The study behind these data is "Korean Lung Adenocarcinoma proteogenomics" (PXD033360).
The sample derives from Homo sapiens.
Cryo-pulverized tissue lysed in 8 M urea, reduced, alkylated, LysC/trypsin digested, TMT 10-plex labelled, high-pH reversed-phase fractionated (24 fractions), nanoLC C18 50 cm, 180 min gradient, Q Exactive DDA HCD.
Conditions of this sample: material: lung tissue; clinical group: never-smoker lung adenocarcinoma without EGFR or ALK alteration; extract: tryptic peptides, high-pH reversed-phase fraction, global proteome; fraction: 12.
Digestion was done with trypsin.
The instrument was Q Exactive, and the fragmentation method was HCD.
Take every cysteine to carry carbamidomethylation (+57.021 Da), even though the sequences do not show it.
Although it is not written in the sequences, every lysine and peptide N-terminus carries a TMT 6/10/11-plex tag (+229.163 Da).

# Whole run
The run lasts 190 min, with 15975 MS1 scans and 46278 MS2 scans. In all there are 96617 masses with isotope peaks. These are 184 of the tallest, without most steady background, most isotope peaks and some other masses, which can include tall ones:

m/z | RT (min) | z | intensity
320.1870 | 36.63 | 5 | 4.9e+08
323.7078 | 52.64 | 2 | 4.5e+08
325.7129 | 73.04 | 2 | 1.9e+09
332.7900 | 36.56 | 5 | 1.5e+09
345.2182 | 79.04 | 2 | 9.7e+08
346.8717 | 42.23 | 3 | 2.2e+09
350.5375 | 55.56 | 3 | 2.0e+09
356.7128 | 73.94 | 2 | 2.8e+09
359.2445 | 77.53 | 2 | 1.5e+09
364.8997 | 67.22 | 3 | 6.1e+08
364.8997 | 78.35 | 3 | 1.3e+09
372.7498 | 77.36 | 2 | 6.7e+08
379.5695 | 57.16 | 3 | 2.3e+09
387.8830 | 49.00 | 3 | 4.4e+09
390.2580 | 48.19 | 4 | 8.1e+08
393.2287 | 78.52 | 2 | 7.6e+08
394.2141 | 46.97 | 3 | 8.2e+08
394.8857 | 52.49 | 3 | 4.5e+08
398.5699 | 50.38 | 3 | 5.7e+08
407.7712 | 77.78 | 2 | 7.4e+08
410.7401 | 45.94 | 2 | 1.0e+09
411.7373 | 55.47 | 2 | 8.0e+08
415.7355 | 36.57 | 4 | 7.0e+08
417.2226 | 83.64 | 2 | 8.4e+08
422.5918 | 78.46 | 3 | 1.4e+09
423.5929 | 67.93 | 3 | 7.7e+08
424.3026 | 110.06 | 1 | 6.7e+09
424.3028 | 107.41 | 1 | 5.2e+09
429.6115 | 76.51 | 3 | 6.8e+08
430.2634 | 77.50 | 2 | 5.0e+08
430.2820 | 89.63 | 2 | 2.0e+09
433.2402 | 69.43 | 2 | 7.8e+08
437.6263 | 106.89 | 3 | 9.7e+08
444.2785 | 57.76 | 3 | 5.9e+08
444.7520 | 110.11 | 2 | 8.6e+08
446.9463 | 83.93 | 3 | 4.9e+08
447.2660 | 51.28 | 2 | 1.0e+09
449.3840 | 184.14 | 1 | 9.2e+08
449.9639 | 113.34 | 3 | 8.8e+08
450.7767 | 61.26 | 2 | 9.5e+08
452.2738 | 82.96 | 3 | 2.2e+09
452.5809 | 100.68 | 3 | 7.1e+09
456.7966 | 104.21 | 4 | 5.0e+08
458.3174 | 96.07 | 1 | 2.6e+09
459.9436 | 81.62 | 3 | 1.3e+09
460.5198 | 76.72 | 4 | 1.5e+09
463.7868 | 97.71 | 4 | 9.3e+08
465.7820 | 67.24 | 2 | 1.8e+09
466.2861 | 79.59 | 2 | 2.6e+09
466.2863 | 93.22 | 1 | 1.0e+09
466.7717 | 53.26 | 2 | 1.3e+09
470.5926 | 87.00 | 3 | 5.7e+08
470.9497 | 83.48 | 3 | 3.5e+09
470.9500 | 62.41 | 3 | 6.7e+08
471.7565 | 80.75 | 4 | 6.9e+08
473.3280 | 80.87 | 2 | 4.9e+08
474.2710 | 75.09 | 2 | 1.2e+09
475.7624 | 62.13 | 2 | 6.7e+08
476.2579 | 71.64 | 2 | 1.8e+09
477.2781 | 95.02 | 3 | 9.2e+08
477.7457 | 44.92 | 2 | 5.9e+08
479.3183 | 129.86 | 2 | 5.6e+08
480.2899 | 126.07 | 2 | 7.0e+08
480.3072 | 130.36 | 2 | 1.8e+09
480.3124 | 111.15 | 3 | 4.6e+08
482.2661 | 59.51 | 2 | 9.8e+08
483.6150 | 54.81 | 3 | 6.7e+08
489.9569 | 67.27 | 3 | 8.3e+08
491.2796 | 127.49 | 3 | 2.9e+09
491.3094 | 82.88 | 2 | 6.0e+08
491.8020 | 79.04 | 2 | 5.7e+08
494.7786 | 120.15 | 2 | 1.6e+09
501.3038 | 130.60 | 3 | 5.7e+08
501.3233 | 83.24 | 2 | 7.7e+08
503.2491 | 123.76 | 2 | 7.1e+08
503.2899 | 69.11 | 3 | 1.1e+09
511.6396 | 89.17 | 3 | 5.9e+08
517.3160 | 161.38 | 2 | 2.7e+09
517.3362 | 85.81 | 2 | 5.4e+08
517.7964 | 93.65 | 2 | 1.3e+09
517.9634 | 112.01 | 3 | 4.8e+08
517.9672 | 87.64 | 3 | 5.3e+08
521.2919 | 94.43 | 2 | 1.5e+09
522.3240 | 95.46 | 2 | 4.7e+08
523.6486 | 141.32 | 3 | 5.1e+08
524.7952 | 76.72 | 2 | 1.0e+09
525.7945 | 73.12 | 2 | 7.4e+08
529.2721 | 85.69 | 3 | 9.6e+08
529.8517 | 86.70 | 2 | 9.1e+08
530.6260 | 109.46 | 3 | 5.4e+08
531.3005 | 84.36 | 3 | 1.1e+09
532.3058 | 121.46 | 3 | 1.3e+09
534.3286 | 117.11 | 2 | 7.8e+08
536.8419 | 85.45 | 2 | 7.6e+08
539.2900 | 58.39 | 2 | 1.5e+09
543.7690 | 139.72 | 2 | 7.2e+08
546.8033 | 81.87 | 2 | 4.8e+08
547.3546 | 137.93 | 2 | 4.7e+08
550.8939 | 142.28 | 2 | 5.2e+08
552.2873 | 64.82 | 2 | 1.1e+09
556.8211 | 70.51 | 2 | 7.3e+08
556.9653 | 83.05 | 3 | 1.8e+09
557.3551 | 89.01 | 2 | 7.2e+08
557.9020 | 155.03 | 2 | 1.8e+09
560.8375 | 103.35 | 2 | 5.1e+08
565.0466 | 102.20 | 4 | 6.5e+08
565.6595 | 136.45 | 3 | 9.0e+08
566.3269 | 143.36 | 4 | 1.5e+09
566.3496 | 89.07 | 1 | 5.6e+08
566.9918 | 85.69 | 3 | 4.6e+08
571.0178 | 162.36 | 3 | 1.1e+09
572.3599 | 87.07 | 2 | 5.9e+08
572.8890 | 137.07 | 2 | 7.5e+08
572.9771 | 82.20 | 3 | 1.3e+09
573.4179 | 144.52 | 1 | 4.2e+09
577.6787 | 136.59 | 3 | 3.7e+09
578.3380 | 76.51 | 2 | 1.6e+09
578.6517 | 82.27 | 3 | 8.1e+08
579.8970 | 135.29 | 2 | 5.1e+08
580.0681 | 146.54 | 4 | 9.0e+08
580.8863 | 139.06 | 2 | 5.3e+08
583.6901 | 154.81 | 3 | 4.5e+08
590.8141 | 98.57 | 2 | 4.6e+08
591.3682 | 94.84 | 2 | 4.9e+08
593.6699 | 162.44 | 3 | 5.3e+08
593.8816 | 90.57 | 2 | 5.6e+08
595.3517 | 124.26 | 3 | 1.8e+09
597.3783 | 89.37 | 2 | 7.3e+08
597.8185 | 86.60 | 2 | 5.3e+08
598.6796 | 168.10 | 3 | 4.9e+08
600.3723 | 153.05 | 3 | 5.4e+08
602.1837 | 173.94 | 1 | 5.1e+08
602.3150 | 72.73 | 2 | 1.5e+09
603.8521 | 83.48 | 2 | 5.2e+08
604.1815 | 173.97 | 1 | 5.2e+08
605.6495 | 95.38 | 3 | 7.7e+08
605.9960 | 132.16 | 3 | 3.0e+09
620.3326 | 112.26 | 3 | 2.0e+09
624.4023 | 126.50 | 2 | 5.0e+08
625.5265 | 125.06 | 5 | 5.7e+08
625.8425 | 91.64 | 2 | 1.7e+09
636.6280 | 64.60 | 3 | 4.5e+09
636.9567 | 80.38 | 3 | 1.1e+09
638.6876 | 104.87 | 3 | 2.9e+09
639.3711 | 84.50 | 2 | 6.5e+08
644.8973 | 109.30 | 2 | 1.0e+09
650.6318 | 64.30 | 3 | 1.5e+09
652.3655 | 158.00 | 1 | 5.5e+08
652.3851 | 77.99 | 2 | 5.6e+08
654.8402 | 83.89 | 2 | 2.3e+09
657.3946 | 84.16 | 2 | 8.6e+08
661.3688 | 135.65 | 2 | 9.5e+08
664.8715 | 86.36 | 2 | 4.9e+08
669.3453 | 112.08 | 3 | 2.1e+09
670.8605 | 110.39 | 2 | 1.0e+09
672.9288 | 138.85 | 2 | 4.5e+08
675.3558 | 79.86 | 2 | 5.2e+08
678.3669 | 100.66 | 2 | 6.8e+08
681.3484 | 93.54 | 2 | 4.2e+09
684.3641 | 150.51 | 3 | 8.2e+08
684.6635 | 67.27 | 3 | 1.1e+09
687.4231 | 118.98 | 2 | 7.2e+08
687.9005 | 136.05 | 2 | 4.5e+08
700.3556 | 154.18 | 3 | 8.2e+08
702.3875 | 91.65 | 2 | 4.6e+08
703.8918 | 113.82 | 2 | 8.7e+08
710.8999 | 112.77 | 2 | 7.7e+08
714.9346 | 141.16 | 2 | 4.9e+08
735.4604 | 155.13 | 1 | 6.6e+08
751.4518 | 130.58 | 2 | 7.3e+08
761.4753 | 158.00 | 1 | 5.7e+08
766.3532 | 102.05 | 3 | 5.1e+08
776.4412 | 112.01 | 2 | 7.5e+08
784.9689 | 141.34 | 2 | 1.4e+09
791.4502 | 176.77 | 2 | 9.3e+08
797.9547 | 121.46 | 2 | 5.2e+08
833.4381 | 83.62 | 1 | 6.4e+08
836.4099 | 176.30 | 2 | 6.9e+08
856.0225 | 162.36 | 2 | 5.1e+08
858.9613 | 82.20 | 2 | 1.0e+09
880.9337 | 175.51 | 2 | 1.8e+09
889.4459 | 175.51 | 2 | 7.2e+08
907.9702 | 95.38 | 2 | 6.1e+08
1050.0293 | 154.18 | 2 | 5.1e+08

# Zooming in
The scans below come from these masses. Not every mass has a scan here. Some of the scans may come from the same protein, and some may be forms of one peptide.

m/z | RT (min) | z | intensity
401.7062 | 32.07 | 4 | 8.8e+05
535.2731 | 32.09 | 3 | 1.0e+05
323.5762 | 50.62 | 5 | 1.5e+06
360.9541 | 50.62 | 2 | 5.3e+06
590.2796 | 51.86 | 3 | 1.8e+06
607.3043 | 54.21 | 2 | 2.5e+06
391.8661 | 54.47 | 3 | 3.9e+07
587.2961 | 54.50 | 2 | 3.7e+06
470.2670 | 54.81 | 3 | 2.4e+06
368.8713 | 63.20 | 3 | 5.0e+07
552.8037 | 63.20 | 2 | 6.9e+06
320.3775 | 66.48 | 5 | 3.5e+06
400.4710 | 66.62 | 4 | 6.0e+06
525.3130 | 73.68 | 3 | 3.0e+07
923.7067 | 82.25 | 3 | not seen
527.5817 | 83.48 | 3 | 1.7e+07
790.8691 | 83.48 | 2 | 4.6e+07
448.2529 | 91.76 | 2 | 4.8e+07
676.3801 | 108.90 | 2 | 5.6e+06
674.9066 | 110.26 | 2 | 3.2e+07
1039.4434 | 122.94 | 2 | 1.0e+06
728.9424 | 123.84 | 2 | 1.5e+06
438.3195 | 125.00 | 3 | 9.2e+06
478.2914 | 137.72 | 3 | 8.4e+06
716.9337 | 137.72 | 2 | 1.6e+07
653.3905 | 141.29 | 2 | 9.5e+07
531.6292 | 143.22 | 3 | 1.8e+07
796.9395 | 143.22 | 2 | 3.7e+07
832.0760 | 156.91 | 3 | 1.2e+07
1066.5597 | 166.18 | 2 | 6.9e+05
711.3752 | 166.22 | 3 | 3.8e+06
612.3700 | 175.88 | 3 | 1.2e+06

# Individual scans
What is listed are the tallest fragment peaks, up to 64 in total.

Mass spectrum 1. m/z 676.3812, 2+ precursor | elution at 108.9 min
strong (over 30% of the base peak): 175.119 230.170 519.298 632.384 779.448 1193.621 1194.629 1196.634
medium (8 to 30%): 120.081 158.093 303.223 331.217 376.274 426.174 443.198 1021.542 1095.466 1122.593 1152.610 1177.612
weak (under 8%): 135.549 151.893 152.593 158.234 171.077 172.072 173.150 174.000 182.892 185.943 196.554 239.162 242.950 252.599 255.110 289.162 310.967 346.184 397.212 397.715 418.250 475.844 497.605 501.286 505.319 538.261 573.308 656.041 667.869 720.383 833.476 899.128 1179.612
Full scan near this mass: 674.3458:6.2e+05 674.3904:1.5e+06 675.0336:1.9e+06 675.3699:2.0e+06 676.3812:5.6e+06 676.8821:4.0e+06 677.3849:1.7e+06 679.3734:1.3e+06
Candidate: TSTIFLNGNR
Conf.: 99%
Protein: Tenascin-X (TNXB, P22105)
Interpreted peaks:
| m/z | ion |
|---|---|
| 120.081 | F immonium |
| 158.093 | y1-NH3 |
| 175.119 | y1 |
| 230.170 | intact tag |
| 289.162 | y2 |
| 303.223 | a1 |
| 331.217 | b1 |
| 346.184 | y3 |
| 418.250 | b2 |
| 443.198 | y4-NH3 |
| 501.286 | b3-H2O |
| 519.298 | b3 |
| 573.308 | y5 |
| 632.384 | b4 |
| 667.869 | p-NH3^2+ |
| 720.383 | y6 |
| 779.448 | b5 |
| 1021.542 | y9 |

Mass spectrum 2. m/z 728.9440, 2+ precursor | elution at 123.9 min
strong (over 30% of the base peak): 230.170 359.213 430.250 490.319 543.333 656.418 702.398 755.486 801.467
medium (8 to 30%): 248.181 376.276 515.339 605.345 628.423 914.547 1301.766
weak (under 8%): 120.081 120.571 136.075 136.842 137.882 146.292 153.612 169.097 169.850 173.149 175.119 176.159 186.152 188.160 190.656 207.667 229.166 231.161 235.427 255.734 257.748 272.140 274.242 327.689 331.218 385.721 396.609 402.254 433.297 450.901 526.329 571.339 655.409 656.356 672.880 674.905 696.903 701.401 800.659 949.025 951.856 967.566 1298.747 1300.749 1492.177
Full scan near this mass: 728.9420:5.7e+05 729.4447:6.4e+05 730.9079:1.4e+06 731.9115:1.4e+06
Candidate: EALLVPDGGK
Conf.: 99%
Protein: Dihydrolipoyllysine-residue succinyltransferase component of 2-oxoglutarate dehydrogenase complex, mitochondrial (DLST, P36957)
Interpreted peaks:
| m/z | ion |
|---|---|
| 230.170 | intact tag |
| 331.218 | a1 |
| 359.213 | b1 |
| 376.276 | y1 |
| 402.254 | a2 |
| 430.250 | b2 |
| 433.297 | y2 |
| 490.319 | y3 |
| 515.339 | a3 |
| 543.333 | b3 |
| 605.345 | y4 |
| 628.423 | a4 |
| 656.418 | b4 |
| 702.398 | y5 |
| 755.486 | b5 |
| 801.467 | y6 |
| 914.547 | y7 |
| 967.566 | b7 |

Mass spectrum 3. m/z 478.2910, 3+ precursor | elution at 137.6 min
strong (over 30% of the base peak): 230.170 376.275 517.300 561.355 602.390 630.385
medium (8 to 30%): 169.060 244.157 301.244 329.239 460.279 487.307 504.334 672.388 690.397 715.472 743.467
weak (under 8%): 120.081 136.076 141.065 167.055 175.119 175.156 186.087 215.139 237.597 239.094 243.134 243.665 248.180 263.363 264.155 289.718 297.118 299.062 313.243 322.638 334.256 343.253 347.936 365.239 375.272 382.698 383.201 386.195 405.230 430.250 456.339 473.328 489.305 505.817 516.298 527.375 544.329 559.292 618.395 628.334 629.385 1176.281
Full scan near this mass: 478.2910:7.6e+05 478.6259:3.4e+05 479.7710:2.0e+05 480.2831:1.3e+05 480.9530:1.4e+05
Candidate: VMGLIEGQK
Conf.: 99%
Protein: Aldehyde dehydrogenase, dimeric NADP-preferring (ALDH3A1, P30838)
Interpreted peaks:
| m/z | ion |
|---|---|
| 186.087 | int GQ |
| 215.139 | int IE-CO |
| 230.170 | intact tag |
| 243.134 | int IE |
| 244.157 | y2-NH3^2+ |
| 301.244 | a1 |
| 329.239 | b1 |
| 376.275 | y1 |
| 460.279 | b2 |
| 489.305 | a3 |
| 504.334 | y2 |
| 517.300 | b3 |
| 544.329 | y3-NH3 |
| 561.355 | y3 |
| 602.390 | a4 |
| 630.385 | b4 |
| 672.388 | y4-H2O |
| 690.397 | y4 |
| 715.472 | a5 |
| 743.467 | b5 |

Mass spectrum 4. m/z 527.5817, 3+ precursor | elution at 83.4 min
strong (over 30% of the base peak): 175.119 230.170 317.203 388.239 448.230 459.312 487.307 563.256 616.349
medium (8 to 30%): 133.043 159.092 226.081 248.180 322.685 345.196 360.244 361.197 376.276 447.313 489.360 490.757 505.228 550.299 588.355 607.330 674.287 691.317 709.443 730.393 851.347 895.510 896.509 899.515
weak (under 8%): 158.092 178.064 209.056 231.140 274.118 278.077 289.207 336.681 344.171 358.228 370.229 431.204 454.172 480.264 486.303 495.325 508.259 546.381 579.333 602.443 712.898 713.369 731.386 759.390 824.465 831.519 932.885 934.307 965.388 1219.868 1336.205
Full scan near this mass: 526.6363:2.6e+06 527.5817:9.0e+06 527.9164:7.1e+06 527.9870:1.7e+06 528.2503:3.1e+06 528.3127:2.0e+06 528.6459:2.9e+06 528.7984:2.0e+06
Candidate: SAVENCQDSWR
Conf.: 99%
Protein: 6-phosphogluconate dehydrogenase, decarboxylating (PGD, P52209)
Interpreted peaks:
| m/z | ion |
|---|---|
| 133.043 | C(cam) immonium |
| 158.092 | y1-NH3 |
| 159.092 | W immonium |
| 175.119 | y1 |
| 230.170 | intact tag |
| 274.118 | int SW |
| 289.207 | a1 |
| 317.203 | b1 |
| 344.171 | y2-NH3 |
| 360.244 | a2 |
| 361.197 | y2 |
| 370.229 | b2-H2O |
| 388.239 | b2 |
| 431.204 | y3-NH3 |
| 448.230 | y3 |
| 459.312 | a3 |
| 487.307 | b3 |
| 563.256 | y4 |
| 588.355 | a4 |
| 616.349 | b4 |
| 674.287 | y5-NH3 |
| 691.317 | y5 |
| 713.369 | b5-NH3 |
| 730.393 | b5 |
| 851.347 | y6 |
| 965.388 | y7 |

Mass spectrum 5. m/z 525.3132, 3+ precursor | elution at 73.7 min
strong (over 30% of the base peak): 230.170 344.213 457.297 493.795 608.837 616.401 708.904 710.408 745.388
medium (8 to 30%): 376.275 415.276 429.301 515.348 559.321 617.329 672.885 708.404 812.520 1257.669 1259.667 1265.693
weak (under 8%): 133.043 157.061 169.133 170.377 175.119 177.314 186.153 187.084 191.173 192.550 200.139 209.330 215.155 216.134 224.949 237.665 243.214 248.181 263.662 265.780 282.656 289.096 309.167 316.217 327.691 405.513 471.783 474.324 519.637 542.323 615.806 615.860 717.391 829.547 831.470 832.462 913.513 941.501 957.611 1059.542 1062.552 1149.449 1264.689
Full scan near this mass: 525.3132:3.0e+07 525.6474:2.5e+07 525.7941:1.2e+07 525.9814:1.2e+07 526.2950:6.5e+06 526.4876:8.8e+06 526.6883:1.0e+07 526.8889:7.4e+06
Candidate: NICQPVTRK
Conf.: 99%
Protein: Schlafen family member 5 (SLFN5, Q08AF3)
Interpreted peaks:
| m/z | ion |
|---|---|
| 133.043 | C(cam) immonium |
| 230.170 | intact tag |
| 316.217 | a1 |
| 344.213 | b1 |
| 376.275 | y1 |
| 415.276 | y5^2+ |
| 429.301 | a2 |
| 457.297 | b2 |
| 515.348 | y2-NH3 |
| 519.637 | p-NH3^3+ |
| 559.321 | y7^2+ |
| 615.860 | y8^2+ |
| 616.401 | y3-NH3 |
| 617.329 | b3 |
| 717.391 | a4 |
| 745.388 | b4 |
| 812.520 | y5-NH3 |
| 829.547 | y5 |
| 913.513 | a6 |
| 941.501 | b6 |
| 957.611 | y6 |

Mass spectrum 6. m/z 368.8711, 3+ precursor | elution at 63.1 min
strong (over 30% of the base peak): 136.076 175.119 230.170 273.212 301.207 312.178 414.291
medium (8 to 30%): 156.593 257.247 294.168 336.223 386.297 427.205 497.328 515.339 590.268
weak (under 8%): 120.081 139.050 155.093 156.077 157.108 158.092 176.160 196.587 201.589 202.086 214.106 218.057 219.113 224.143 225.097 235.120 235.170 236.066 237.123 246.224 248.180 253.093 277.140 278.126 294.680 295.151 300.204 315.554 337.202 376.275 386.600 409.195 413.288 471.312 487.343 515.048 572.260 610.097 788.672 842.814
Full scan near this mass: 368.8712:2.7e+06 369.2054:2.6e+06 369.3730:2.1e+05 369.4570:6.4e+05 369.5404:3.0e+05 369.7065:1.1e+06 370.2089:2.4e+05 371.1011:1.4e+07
Candidate: ALTYDHR
Conf.: 99%
Protein: Dihydrolipoyllysine-residue succinyltransferase component of 2-oxoglutarate dehydrogenase complex, mitochondrial (DLST, P36957)
Interpreted peaks:
| m/z | ion |
|---|---|
| 136.076 | Y immonium |
| 156.593 | y2^2+ |
| 157.108 | y1-H2O |
| 158.092 | y1-NH3 |
| 175.119 | y1 |
| 214.106 | y3^2+ |
| 225.097 | int DH-CO |
| 230.170 | intact tag |
| 253.093 | int DH |
| 273.212 | a1 |
| 294.168 | y2-H2O |
| 295.151 | y2-NH3 |
| 301.207 | b1 |
| 312.178 | y2 |
| 386.297 | a2 |
| 409.195 | y3-H2O |
| 414.291 | b2 |
| 427.205 | y3 |
| 487.343 | a3 |
| 497.328 | b3-H2O |
| 515.339 | b3 |
| 572.260 | y4-H2O |
| 590.268 | y4 |

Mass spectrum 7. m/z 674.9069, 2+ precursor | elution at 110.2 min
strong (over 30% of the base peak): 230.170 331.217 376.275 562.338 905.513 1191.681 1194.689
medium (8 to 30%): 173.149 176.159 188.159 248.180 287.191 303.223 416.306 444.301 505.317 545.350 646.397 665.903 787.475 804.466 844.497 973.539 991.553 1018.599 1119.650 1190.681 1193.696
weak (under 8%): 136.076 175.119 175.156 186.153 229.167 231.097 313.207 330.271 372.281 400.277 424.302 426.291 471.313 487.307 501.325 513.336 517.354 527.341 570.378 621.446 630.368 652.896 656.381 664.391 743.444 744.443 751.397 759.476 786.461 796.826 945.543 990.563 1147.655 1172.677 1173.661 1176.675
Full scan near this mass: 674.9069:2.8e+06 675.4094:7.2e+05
Candidate: TITELGEK
Conf.: 99%
Protein: Dihydrolipoyllysine-residue succinyltransferase component of 2-oxoglutarate dehydrogenase complex, mitochondrial (DLST, P36957)
Interpreted peaks:
| m/z | ion |
|---|---|
| 230.170 | intact tag |
| 231.097 | int TE |
| 303.223 | a1 |
| 331.217 | b1 |
| 376.275 | y1 |
| 416.306 | a2 |
| 426.291 | b2-H2O |
| 444.301 | b2 |
| 487.307 | y2-H2O |
| 505.317 | y2 |
| 517.354 | a3 |
| 527.341 | b3-H2O |
| 545.350 | b3 |
| 562.338 | y3 |
| 656.381 | b4-H2O |
| 665.903 | p-H2O^2+ |
| 759.476 | a5 |
| 786.461 | y5-H2O |
| 787.475 | b5 |
| 804.466 | y5 |
| 844.497 | b6 |
| 905.513 | y6 |
| 945.543 | a7 |
| 973.539 | b7 |
| 1018.599 | y7 |

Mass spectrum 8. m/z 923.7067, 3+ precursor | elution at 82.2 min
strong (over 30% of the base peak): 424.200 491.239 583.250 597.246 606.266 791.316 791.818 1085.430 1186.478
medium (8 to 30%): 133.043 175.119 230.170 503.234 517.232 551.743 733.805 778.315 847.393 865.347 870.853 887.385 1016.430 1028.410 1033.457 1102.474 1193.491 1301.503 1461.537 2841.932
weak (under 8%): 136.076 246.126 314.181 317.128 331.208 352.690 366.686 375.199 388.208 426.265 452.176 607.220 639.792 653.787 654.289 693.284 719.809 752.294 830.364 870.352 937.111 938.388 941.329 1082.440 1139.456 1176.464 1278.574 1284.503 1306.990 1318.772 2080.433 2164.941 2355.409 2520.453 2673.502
Candidate: GRCEDGECICDTGYSGDDCGVR via the M+2 peak
Conf.: 99%
Protein: Tenascin-X (TNXB, P22105)
Interpreted peaks:
| m/z | ion |
|---|---|
| 133.043 | C(cam) immonium |
| 136.076 | Y immonium |
| 175.119 | y1 |
| 230.170 | intact tag |
| 246.126 | y4^2+ |
| 314.181 | y3-NH3 |
| 317.128 | int CGV |
| 331.208 | y3 |
| 366.686 | b4^2+ |
| 424.200 | b5^2+ |
| 426.265 | b2-NH3 |
| 491.239 | y4 |
| 517.232 | b7^2+ |
| 597.246 | b8^2+ |
| 606.266 | y5 |
| 653.787 | b9^2+ |
| 654.289 | b9^2+ iso1 |
| 733.805 | b10^2+ |
| 778.315 | y7 |
| 791.316 | b11^2+ |
| 791.818 | b11^2+ iso1 |
| 830.364 | b5-NH3 |
| 847.393 | b5 |
| 865.347 | y8 |
| 870.352 | b13^2+ |
| 870.853 | b13^2+ iso1 |
| 887.385 | b6-NH3 |
| 1016.430 | b7-NH3 |
| 1028.410 | y9 |
| 1033.457 | b7 |
| 1085.430 | y10 |
| 1176.464 | b8-NH3 |
| 1186.478 | y11 |
| 1193.491 | b8 |
| 1301.503 | y12 |
| 1461.537 | y13 |

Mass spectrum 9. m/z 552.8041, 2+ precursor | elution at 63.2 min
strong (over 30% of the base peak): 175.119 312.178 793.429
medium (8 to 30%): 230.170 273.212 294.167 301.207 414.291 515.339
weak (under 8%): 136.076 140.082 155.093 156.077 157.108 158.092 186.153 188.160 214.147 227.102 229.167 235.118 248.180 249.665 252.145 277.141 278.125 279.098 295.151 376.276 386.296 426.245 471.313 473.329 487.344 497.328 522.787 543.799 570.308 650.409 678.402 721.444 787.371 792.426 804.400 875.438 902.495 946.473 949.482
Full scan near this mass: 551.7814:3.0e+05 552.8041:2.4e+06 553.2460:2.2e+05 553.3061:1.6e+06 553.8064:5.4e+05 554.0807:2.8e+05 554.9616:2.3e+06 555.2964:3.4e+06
The same neutral mass as scan 6, at another charge and at about the same time. Recurring here: scan 6's b1, b2, b3, y1 and y2.
Candidate: ALTYDHR
Conf.: 99%
Protein: Dihydrolipoyllysine-residue succinyltransferase component of 2-oxoglutarate dehydrogenase complex, mitochondrial (DLST, P36957)
Interpreted peaks:
| m/z | ion |
|---|---|
| 136.076 | Y immonium |
| 157.108 | y1-H2O |
| 158.092 | y1-NH3 |
| 175.119 | y1 |
| 230.170 | intact tag |
| 273.212 | a1 |
| 279.098 | int YD |
| 294.167 | y2-H2O |
| 295.151 | y2-NH3 |
| 301.207 | b1 |
| 312.178 | y2 |
| 386.296 | a2 |
| 414.291 | b2 |
| 487.344 | a3 |
| 497.328 | b3-H2O |
| 515.339 | b3 |
| 543.799 | p-H2O^2+ |
| 650.409 | a4 |
| 678.402 | b4 |
| 787.371 | y6-NH3 |
| 793.429 | b5 |
| 804.400 | y6 |

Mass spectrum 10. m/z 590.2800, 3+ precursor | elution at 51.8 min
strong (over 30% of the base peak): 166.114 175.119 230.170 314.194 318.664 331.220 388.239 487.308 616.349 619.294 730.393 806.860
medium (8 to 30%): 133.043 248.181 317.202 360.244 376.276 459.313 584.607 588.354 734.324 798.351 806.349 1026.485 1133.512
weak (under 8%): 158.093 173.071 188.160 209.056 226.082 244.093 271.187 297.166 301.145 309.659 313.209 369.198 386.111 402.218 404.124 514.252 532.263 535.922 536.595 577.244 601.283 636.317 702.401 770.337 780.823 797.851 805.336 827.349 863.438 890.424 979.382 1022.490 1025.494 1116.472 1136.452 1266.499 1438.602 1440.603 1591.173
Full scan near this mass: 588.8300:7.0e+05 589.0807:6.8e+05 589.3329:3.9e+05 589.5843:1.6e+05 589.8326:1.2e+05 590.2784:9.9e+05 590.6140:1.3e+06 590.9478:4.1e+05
Relative to scan 4, this peptide measures about 188.09 Da heavier. Shared peaks include scan 4's b1, b2, b3, b4, b5 and y1. Moved by the same mass: scan 4's y3 to 636.317 (y4 here).
Candidate: SAVENCQDSW[Dioxidation]RR
Conf.: 90%
Protein: 6-phosphogluconate dehydrogenase, decarboxylating (PGD, P52209)
Interpreted peaks:
| m/z | ion |
|---|---|
| 133.043 | C(cam) immonium |
| 158.093 | y1-NH3 |
| 166.114 | y2^2+ |
| 175.119 | y1 |
| 226.082 | int EN-H2O |
| 230.170 | intact tag |
| 244.093 | int EN |
| 309.659 | y4-H2O^2+ |
| 313.209 | y2-H2O |
| 314.194 | y2-NH3 |
| 317.202 | b1 |
| 318.664 | y4^2+ |
| 331.220 | y2 |
| 360.244 | a2 |
| 386.111 | int ENC-H2O |
| 388.239 | b2 |
| 404.124 | int ENC |
| 459.313 | a3 |
| 487.308 | b3 |
| 532.263 | y3-NH3 |
| 577.244 | y8^2+ |
| 584.607 | p-NH3^3+ |
| 588.354 | a4 |
| 616.349 | b4 |
| 619.294 | y4-NH3 |
| 636.317 | y4 |
| 702.401 | a5 |
| 730.393 | b5 |
| 734.324 | y5-NH3 |
| 890.424 | b6 |
| 1116.472 | b8-NH3 |
| 1133.512 | b8 |
| 1136.452 | y8-NH3 |
| 1438.602 | b10 |

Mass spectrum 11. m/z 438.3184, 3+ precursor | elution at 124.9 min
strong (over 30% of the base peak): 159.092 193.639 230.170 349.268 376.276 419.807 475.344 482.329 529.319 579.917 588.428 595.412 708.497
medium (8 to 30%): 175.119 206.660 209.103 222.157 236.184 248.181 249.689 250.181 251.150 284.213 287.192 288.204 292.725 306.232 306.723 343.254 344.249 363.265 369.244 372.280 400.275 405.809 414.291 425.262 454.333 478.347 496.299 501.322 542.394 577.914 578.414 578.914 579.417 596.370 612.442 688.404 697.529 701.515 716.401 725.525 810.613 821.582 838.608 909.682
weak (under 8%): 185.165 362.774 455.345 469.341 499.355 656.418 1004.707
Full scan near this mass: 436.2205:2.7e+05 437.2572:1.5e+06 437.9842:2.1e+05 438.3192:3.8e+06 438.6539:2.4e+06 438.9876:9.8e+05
Candidate: RIILLVK
Conf.: 99%
Protein: 6-phosphogluconate dehydrogenase, decarboxylating (PGD, P52209)
Interpreted peaks:
| m/z | ion |
|---|---|
| 193.639 | b1^2+ |
| 230.170 | intact tag |
| 250.181 | b2^2+ |
| 306.723 | b3^2+ |
| 363.265 | b4^2+ |
| 376.276 | y1 |
| 419.807 | b5^2+ |
| 469.341 | b6^2+ |
| 475.344 | y2 |
| 482.329 | b2-NH3 |
| 499.355 | b2 |
| 588.428 | y3 |
| 595.412 | b3-NH3 |
| 612.442 | b3 |
| 697.529 | a4 |
| 701.515 | y4 |
| 708.497 | b4-NH3 |
| 725.525 | b4 |
| 810.613 | a5 |
| 821.582 | b5-NH3 |
| 838.608 | b5 |

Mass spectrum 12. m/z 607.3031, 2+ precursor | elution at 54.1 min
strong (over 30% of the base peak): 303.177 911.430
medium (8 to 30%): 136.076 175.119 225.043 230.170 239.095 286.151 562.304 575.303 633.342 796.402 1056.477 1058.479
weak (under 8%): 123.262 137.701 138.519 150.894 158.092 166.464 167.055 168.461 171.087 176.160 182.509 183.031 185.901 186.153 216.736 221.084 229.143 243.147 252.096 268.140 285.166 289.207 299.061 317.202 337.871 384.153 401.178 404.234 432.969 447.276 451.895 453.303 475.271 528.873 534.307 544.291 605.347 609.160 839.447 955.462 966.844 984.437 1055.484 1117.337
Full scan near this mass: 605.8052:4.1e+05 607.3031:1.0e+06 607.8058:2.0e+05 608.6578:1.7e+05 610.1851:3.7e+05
Candidate: SSASAYDQR
Conf.: 99%
Protein: Tenascin-X (TNXB, P22105)
Interpreted peaks:
| m/z | ion |
|---|---|
| 136.076 | Y immonium |
| 158.092 | y1-NH3 |
| 175.119 | y1 |
| 230.170 | intact tag |
| 285.166 | y2-H2O |
| 286.151 | y2-NH3 |
| 289.207 | a1 |
| 303.177 | y2 |
| 317.202 | b1 |
| 401.178 | y3-NH3 |
| 404.234 | b2 |
| 447.276 | a3 |
| 475.271 | b3 |
| 534.307 | a4 |
| 544.291 | b4-H2O |
| 562.304 | b4 |
| 605.347 | a5 |
| 633.342 | b5 |
| 796.402 | b6 |
| 911.430 | b7 |

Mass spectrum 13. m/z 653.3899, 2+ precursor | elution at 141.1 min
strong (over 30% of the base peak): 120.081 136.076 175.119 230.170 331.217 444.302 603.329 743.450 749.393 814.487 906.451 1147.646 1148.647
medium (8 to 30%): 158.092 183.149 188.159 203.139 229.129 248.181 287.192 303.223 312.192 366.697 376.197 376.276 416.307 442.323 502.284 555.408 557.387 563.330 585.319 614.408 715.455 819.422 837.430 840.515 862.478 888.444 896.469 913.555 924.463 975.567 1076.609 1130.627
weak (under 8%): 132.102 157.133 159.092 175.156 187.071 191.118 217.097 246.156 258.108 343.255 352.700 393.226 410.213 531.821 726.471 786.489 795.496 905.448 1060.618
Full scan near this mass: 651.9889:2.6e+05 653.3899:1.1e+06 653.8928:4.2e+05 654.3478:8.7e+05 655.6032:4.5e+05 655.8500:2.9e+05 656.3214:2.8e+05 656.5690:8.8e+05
Candidate: TLIGEAVFAR
Conf.: 99%
Protein: 6-phosphogluconate dehydrogenase, decarboxylating (PGD, P52209)
Interpreted peaks:
| m/z | ion |
|---|---|
| 120.081 | F immonium |
| 158.092 | y1-NH3 |
| 175.119 | y1 |
| 187.071 | int GE |
| 229.129 | y2-NH3 |
| 230.170 | intact tag |
| 246.156 | y2 |
| 258.108 | int GEA |
| 303.223 | a1 |
| 331.217 | b1 |
| 376.197 | y3-NH3 |
| 393.226 | y3 |
| 416.307 | a2 |
| 444.302 | b2 |
| 557.387 | b3 |
| 563.330 | y5 |
| 614.408 | b4 |
| 715.455 | a5 |
| 743.450 | b5 |
| 749.393 | y7 |
| 786.489 | a6 |
| 814.487 | b6 |
| 862.478 | y8 |
| 913.555 | b7 |
| 975.567 | y9 |
| 1060.618 | b8 |

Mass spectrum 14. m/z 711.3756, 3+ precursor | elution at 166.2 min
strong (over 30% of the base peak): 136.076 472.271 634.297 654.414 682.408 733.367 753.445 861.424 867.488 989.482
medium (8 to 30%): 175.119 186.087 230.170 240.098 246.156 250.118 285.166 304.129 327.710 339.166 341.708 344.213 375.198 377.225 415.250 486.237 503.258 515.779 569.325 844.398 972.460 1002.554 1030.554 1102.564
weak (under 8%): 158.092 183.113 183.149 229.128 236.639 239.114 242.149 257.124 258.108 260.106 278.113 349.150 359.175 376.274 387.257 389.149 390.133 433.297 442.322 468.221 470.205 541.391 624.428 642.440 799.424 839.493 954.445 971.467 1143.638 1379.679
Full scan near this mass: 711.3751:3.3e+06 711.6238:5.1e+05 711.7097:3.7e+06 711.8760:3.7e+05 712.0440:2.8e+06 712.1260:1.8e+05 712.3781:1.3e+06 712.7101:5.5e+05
Candidate: NAGPIANYLQQVMQEAR
Conf.: 99%
Protein: Schlafen family member 5 (SLFN5, Q08AF3)
Interpreted peaks:
| m/z | ion |
|---|---|
| 136.076 | Y immonium |
| 158.092 | y1-NH3 |
| 175.119 | y1 |
| 186.087 | int AN |
| 229.128 | y2-NH3 |
| 230.170 | intact tag |
| 240.098 | int QE-H2O |
| 242.149 | int LQ |
| 246.156 | y2 |
| 250.118 | int NY-CO |
| 257.124 | int QQ |
| 258.108 | int QE |
| 260.106 | int MQ |
| 278.113 | int NY |
| 344.213 | b1 |
| 349.150 | int ANY |
| 359.175 | int QVM |
| 375.198 | y3 |
| 387.257 | a2 |
| 389.149 | int MQE |
| 415.250 | b2 |
| 472.271 | b3 |
| 503.258 | y4 |
| 569.325 | b4 |
| 634.297 | y5 |
| 654.414 | a5 |
| 682.408 | b5 |
| 733.367 | y6 |
| 753.445 | b6 |
| 839.493 | a7 |
| 844.398 | y7-NH3 |
| 861.424 | y7 |
| 867.488 | b7 |
| 971.467 | y8-H2O |
| 972.460 | y8-NH3 |
| 989.482 | y8 |
| 1002.554 | a8 |
| 1030.554 | b8 |
| 1102.564 | y9 |
| 1143.638 | b9 |
| 1379.679 | y11 |

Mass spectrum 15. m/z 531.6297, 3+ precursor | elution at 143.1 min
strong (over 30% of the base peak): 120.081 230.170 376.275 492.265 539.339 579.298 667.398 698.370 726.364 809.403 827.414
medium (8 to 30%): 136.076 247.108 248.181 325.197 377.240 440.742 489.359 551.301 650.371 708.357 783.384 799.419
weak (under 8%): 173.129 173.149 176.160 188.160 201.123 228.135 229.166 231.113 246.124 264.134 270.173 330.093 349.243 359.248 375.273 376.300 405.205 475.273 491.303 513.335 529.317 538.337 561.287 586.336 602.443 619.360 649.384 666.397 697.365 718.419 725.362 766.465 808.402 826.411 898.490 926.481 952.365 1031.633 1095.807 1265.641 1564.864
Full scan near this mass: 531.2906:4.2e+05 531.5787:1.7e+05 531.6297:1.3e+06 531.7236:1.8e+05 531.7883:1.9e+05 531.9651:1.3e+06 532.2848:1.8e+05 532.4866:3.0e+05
Candidate: FDSFTVQYK
Conf.: 99%
Protein: Tenascin-X (TNXB, P22105)
Interpreted peaks:
| m/z | ion |
|---|---|
| 120.081 | F immonium |
| 136.076 | Y immonium |
| 173.129 | int TV-CO |
| 201.123 | int TV |
| 228.135 | int VQ |
| 230.170 | intact tag |
| 270.173 | y2^2+ |
| 349.243 | a1 |
| 359.248 | y1-NH3 |
| 376.275 | y1 |
| 377.240 | b1 |
| 492.265 | b2 |
| 539.339 | y2 |
| 561.287 | b3-H2O |
| 579.298 | b3 |
| 649.384 | y3-H2O |
| 650.371 | y3-NH3 |
| 667.398 | y3 |
| 698.370 | a4 |
| 708.357 | b4-H2O |
| 726.364 | b4 |
| 766.465 | y4 |
| 799.419 | a5 |
| 809.403 | b5-H2O |
| 827.414 | b5 |
| 898.490 | a6 |
| 926.481 | b6 |

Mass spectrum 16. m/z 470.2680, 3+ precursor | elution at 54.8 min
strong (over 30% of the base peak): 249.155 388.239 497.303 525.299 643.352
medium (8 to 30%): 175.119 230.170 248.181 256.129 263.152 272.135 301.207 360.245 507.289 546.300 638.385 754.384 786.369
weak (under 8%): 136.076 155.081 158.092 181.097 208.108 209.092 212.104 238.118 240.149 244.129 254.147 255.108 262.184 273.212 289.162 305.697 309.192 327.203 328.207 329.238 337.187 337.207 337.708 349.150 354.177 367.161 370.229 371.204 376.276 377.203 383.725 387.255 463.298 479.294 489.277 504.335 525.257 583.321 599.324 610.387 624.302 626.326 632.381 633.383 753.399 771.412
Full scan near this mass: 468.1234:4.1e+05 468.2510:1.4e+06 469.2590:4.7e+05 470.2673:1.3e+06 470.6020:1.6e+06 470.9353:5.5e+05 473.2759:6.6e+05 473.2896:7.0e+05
Candidate: ASHIQPGTVNR
Conf.: 99%
Protein: Transcriptional repressor p66-beta (GATAD2B, Q8WXI9)
Interpreted peaks:
| m/z | ion |
|---|---|
| 155.081 | int PG |
| 158.092 | y1-NH3 |
| 175.119 | y1 |
| 230.170 | intact tag |
| 238.118 | int PGT-H2O |
| 254.147 | b3-H2O^2+ |
| 256.129 | int PGT |
| 263.152 | b3^2+ |
| 272.135 | y2-NH3 |
| 273.212 | a1 |
| 289.162 | y2 |
| 301.207 | b1 |
| 360.245 | a2 |
| 370.229 | b2-H2O |
| 371.204 | y3-NH3 |
| 377.203 | y7-H2O^2+ |
| 383.725 | b5^2+ |
| 388.239 | b2 |
| 489.277 | y4 |
| 497.303 | a3 |
| 507.289 | b3-H2O |
| 525.299 | b3 |
| 546.300 | y5 |
| 610.387 | a4 |
| 626.326 | y6-NH3 |
| 638.385 | b4 |
| 643.352 | y6 |
| 753.399 | y7-H2O |
| 754.384 | y7-NH3 |
| 771.412 | y7 |

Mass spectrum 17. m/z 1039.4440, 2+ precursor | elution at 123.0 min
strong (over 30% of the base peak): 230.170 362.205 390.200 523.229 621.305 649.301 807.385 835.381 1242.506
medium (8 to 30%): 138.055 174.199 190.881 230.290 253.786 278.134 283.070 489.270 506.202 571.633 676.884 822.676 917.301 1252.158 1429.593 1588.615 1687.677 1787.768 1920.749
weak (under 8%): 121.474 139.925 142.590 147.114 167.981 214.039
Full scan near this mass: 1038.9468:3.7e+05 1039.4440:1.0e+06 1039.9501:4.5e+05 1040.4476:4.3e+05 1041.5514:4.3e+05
Candidate: CVCWPGYTGEDCSTR via the M+1 peak
Conf.: 90%
Protein: Tenascin-X (TNXB, P22105)
Interpreted peaks:
| m/z | ion |
|---|---|
| 230.170 | intact tag |
| 362.205 | a1 |
| 390.200 | b1 |
| 489.270 | b2 |
| 506.202 | y4-NH3 |
| 523.229 | y4 |
| 621.305 | a3 |
| 649.301 | b3 |
| 807.385 | a4 |
| 835.381 | b4 |
| 1242.506 | y11 |
| 1588.615 | y13 |
| 1687.677 | y14 |

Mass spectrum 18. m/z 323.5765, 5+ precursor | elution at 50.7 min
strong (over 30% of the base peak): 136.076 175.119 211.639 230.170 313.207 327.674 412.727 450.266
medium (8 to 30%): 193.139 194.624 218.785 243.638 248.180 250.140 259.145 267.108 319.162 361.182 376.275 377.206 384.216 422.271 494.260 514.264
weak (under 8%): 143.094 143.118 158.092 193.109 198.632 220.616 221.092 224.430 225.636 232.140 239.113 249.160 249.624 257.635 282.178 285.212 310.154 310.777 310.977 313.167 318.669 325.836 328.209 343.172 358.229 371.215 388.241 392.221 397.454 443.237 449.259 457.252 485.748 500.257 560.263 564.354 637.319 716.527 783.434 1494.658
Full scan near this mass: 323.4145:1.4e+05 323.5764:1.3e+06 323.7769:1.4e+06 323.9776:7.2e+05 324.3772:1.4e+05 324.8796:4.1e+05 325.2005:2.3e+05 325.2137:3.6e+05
Candidate: M[Oxidation]HLYGLHEGRR
Conf.: 99%
Protein: Tenascin-X (TNXB, P22105)
Interpreted peaks:
| m/z | ion |
|---|---|
| 136.076 | Y immonium |
| 158.092 | y1-NH3 |
| 175.119 | y1 |
| 194.624 | y3^2+ |
| 218.785 | y5^3+ |
| 221.092 | int YG |
| 230.170 | intact tag |
| 239.113 | int HE-CO |
| 250.140 | y4-H2O^2+ |
| 257.635 | b2^2+ |
| 259.145 | y4^2+ |
| 267.108 | int HE |
| 310.777 | p-CH4SO^5+ |
| 310.977 | p-CH4SO^5+ iso1 |
| 313.207 | y2-H2O |
| 318.669 | y5-H2O^2+ |
| 319.162 | y5-NH3^2+ |
| 327.674 | y5^2+ |
| 343.172 | int EGR |
| 371.215 | y3-NH3 |
| 377.206 | b1 |
| 384.216 | y6^2+ |
| 388.241 | y3 |
| 412.727 | y7^2+ |
| 450.266 | b2-CH4SO |
| 485.748 | y8-NH3^2+ |
| 494.260 | y8^2+ |
| 500.257 | y4-NH3 |
| 514.264 | b2 |
| 637.319 | y5-NH3 |
| 783.434 | b5-CH4SO |

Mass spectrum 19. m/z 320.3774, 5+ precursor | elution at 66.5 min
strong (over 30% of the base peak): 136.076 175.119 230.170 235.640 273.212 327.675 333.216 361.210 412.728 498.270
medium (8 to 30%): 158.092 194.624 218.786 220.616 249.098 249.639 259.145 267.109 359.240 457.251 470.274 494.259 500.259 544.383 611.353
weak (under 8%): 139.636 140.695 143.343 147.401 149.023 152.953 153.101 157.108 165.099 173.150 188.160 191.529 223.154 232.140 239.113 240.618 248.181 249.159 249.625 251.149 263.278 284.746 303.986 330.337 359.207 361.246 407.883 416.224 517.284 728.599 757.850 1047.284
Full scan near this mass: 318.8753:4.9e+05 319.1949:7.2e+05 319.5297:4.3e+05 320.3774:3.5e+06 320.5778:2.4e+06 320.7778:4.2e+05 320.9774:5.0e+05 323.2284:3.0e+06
Compared with scan 18, this peptide measures about 16.00 Da lighter. Shared peaks include scan 18's y1, y3^2+, y4^2+, y5^2+, y5^3+, y7^2+ and y8^2+. Shifted by that mass, divided by the ion's charge: that scan's b1 to 361.210, b2 to 498.270, b2^2+ to 249.639.
Candidate: MHLYGLHEGRR
Conf.: 99%
Protein: Tenascin-X (TNXB, P22105)
Interpreted peaks:
| m/z | ion |
|---|---|
| 136.076 | Y immonium |
| 157.108 | y1-H2O |
| 158.092 | y1-NH3 |
| 175.119 | y1 |
| 194.624 | y3^2+ |
| 218.786 | y5^3+ |
| 223.154 | int HL-CO |
| 230.170 | intact tag |
| 239.113 | int HE-CO |
| 249.098 | int HE-H2O |
| 249.639 | b2^2+ |
| 251.149 | int HL |
| 259.145 | y4^2+ |
| 267.109 | int HE |
| 327.675 | y5^2+ |
| 333.216 | a1 |
| 361.210 | b1 |
| 412.728 | y7^2+ |
| 416.224 | b5^2+ |
| 470.274 | a2 |
| 494.259 | y8^2+ |
| 498.270 | b2 |
| 500.259 | y4-NH3 |
| 517.284 | y4 |
| 611.353 | b3 |

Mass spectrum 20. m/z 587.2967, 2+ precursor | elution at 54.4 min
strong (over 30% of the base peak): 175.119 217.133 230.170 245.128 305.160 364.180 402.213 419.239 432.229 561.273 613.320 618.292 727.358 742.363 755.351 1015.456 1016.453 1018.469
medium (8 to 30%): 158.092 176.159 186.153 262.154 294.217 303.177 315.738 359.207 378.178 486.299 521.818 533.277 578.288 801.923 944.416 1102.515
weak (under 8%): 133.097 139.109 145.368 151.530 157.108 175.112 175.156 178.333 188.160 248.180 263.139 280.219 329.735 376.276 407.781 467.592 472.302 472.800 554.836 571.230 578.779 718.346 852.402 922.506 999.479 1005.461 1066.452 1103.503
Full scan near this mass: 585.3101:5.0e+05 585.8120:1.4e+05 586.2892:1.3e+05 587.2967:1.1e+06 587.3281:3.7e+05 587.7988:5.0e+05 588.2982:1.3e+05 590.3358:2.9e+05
Candidate: SDEGHPFR
Conf.: 99%
Protein: Reticulon-4 (RTN4, Q9NQC3)
Interpreted peaks:
| m/z | ion |
|---|---|
| 157.108 | y1-H2O |
| 158.092 | y1-NH3 |
| 175.119 | y1 |
| 217.133 | int PF-CO |
| 230.170 | intact tag |
| 245.128 | int PF |
| 305.160 | y2-NH3 |
| 378.178 | b5^2+ |
| 402.213 | y3-NH3 |
| 419.239 | y3 |
| 432.229 | b2 |
| 533.277 | a3 |
| 561.273 | b3 |
| 578.288 | p-H2O^2+ |
| 578.779 | p-NH3^2+ |
| 613.320 | y5 |
| 618.292 | b4 |
| 727.358 | a5 |
| 742.363 | y6 |
| 755.351 | b5 |
| 852.402 | b6 |
| 999.479 | b7 |

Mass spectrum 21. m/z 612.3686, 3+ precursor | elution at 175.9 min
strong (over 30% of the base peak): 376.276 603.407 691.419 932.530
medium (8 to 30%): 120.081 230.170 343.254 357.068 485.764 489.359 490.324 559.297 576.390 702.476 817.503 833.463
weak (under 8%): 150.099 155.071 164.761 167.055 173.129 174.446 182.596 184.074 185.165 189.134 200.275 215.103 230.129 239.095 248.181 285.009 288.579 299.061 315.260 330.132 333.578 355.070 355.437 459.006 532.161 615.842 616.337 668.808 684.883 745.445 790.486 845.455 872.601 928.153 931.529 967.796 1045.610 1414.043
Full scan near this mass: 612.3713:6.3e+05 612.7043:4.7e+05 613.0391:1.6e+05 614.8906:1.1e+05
Candidate: LFLVDDLVDSLK
Conf.: 99%
Protein: Reticulon-4 (RTN4, Q9NQC3)
Interpreted peaks:
| m/z | ion |
|---|---|
| 120.081 | F immonium |
| 215.103 | int VD |
| 230.170 | intact tag |
| 315.260 | a1 |
| 330.132 | int VDD |
| 343.254 | b1 |
| 376.276 | y1 |
| 489.359 | y2 |
| 490.324 | b2 |
| 576.390 | y3 |
| 603.407 | b3 |
| 691.419 | y4 |
| 702.476 | b4 |
| 790.486 | y5 |
| 817.503 | b5 |
| 932.530 | b6 |
| 1045.610 | b7 |

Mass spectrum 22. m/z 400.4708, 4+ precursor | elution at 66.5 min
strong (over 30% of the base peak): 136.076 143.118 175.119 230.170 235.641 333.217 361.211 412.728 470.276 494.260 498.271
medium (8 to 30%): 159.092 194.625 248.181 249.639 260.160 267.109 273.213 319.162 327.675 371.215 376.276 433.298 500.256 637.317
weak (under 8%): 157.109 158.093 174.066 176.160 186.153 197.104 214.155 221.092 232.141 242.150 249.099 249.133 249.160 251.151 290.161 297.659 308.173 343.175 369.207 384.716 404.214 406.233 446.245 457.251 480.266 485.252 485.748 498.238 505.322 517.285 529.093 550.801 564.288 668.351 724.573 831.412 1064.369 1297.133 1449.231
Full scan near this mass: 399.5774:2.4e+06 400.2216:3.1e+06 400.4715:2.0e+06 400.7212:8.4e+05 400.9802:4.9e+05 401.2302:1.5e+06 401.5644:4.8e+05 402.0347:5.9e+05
Candidate: MHLYGLHEGRR via the M+1 peak
Conf.: 99%
Protein: Tenascin-X (TNXB, P22105)
Interpreted peaks:
| m/z | ion |
|---|---|
| 136.076 | Y immonium |
| 157.109 | y1-H2O |
| 158.093 | y1-NH3 |
| 175.119 | y1 |
| 194.625 | y3^2+ |
| 221.092 | int YG |
| 230.170 | intact tag |
| 249.099 | int HE-H2O |
| 249.639 | b2^2+ |
| 251.151 | int HL |
| 267.109 | int HE |
| 308.173 | int GLH |
| 319.162 | y5-NH3^2+ |
| 327.675 | y5^2+ |
| 333.217 | a1 |
| 343.175 | int EGR |
| 361.211 | b1 |
| 371.215 | y3-NH3 |
| 404.214 | b8^3+ |
| 412.728 | y7^2+ |
| 470.276 | a2 |
| 485.252 | y8-H2O^2+ |
| 485.748 | y8-NH3^2+ |
| 494.260 | y8^2+ |
| 498.271 | b2 |
| 500.256 | y4-NH3 |
| 517.285 | y4 |
| 550.801 | y9^2+ |
| 637.317 | y5-NH3 |

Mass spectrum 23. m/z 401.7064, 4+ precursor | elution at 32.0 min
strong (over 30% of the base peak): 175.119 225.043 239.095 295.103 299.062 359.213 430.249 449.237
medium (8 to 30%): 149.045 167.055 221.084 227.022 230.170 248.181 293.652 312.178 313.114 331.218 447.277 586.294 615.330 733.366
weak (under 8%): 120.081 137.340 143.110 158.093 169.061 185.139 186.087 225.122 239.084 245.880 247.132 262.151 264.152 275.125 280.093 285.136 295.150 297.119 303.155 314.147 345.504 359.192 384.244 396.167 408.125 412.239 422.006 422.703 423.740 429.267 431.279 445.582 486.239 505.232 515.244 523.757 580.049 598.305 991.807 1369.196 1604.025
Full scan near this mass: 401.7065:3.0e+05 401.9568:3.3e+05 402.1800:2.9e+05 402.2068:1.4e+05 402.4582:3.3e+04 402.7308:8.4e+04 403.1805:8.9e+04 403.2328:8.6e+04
Candidate: EAQGQQFHHHR
Conf.: 99%
Protein: Protein FAM83G (FAM83G, A6ND36)
Interpreted peaks:
| m/z | ion |
|---|---|
| 120.081 | F immonium |
| 158.093 | y1-NH3 |
| 175.119 | y1 |
| 225.122 | y3^2+ |
| 230.170 | intact tag |
| 285.136 | y4-NH3^2+ |
| 293.652 | y4^2+ |
| 295.150 | y2-NH3 |
| 312.178 | y2 |
| 314.147 | int QGQ |
| 331.218 | a1 |
| 359.213 | b1 |
| 412.239 | b2-H2O |
| 422.703 | y6-NH3^2+ |
| 430.249 | b2 |
| 449.237 | y3 |
| 515.244 | y8-NH3^2+ |
| 523.757 | y8^2+ |
| 586.294 | y4 |
| 598.305 | b4-NH3 |
| 615.330 | b4 |
| 733.366 | y5 |

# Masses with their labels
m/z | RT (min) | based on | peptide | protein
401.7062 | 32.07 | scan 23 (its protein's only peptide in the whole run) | EAQGQQFHHHR | FAM83G (rests on one peptide)
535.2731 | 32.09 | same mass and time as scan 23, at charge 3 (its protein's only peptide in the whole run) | EAQGQQFHHHR | FAM83G (rests on one peptide)
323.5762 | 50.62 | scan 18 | M[Oxidation]HLYGLHEGRR | TNXB
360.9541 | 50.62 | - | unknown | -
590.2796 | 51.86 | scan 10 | SAVENCQDSW[Dioxidation]RR | PGD
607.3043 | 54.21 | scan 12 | SSASAYDQR | TNXB
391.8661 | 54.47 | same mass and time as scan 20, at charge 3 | SDEGHPFR | RTN4
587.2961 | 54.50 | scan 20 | SDEGHPFR | RTN4
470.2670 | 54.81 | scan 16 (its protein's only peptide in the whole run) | ASHIQPGTVNR | GATAD2B (rests on one peptide)
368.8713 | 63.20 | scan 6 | ALTYDHR | DLST
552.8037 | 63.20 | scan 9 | ALTYDHR | DLST
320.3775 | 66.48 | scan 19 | MHLYGLHEGRR | TNXB
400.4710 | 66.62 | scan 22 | MHLYGLHEGRR via the M+1 peak | TNXB
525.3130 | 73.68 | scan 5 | NICQPVTRK | SLFN5
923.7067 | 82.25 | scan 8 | GRCEDGECICDTGYSGDDCGVR via the M+2 peak | TNXB
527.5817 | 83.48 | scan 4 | SAVENCQDSWR | PGD
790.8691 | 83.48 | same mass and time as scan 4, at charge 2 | SAVENCQDSWR | PGD
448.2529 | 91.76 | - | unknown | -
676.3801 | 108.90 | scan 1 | TSTIFLNGNR | TNXB
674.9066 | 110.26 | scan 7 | TITELGEK | DLST
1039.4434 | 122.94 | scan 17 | CVCWPGYTGEDCSTR via the M+1 peak | TNXB
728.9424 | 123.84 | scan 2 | EALLVPDGGK | DLST
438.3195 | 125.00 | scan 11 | RIILLVK | PGD
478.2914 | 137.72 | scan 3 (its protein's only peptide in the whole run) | VMGLIEGQK | ALDH3A1 (rests on one peptide)
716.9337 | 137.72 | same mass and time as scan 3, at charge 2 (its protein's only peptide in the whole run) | VMGLIEGQK | ALDH3A1 (rests on one peptide)
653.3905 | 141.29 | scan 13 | TLIGEAVFAR | PGD
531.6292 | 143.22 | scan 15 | FDSFTVQYK | TNXB
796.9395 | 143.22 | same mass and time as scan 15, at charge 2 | FDSFTVQYK | TNXB
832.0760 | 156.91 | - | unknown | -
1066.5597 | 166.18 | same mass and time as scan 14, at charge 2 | NAGPIANYLQQVMQEAR | SLFN5
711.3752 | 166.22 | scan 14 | NAGPIANYLQQVMQEAR | SLFN5
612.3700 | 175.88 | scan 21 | LFLVDDLVDSLK | RTN4

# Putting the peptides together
- Scans 1, 8, 12, 15, 17, 18, 19 and 22: 6 peptides of Tenascin-X (TNXB, P22105). These scans cover residues 357-371, 381-402, 800-808, 1399-1407, 2161-2171 and 4043-4052 of its 4244 residues.
- Scans 2, 6, 7 and 9: 3 peptides of Dihydrolipoyllysine-residue succinyltransferase component of 2-oxoglutarate dehydrogenase complex, mitochondrial (DLST, P36957). These scans cover residues 124-133, 346-353 and 419-425 of its 453 residues.
- Scans 4, 10, 11 and 13: 4 peptides of 6-phosphogluconate dehydrogenase, decarboxylating (PGD, P52209). These scans cover residues 70-76, 279-288 and 397-408 of its 483 residues.
- Scans 5 and 14: 2 peptides of Schlafen family member 5 (SLFN5, Q08AF3). These scans cover residues 625-633 and 714-730 of its 891 residues.
- Scans 20 and 21: 2 peptides of Reticulon-4 (RTN4, Q9NQC3). These scans cover residues 1067-1074 and 1109-1120 of its 1192 residues.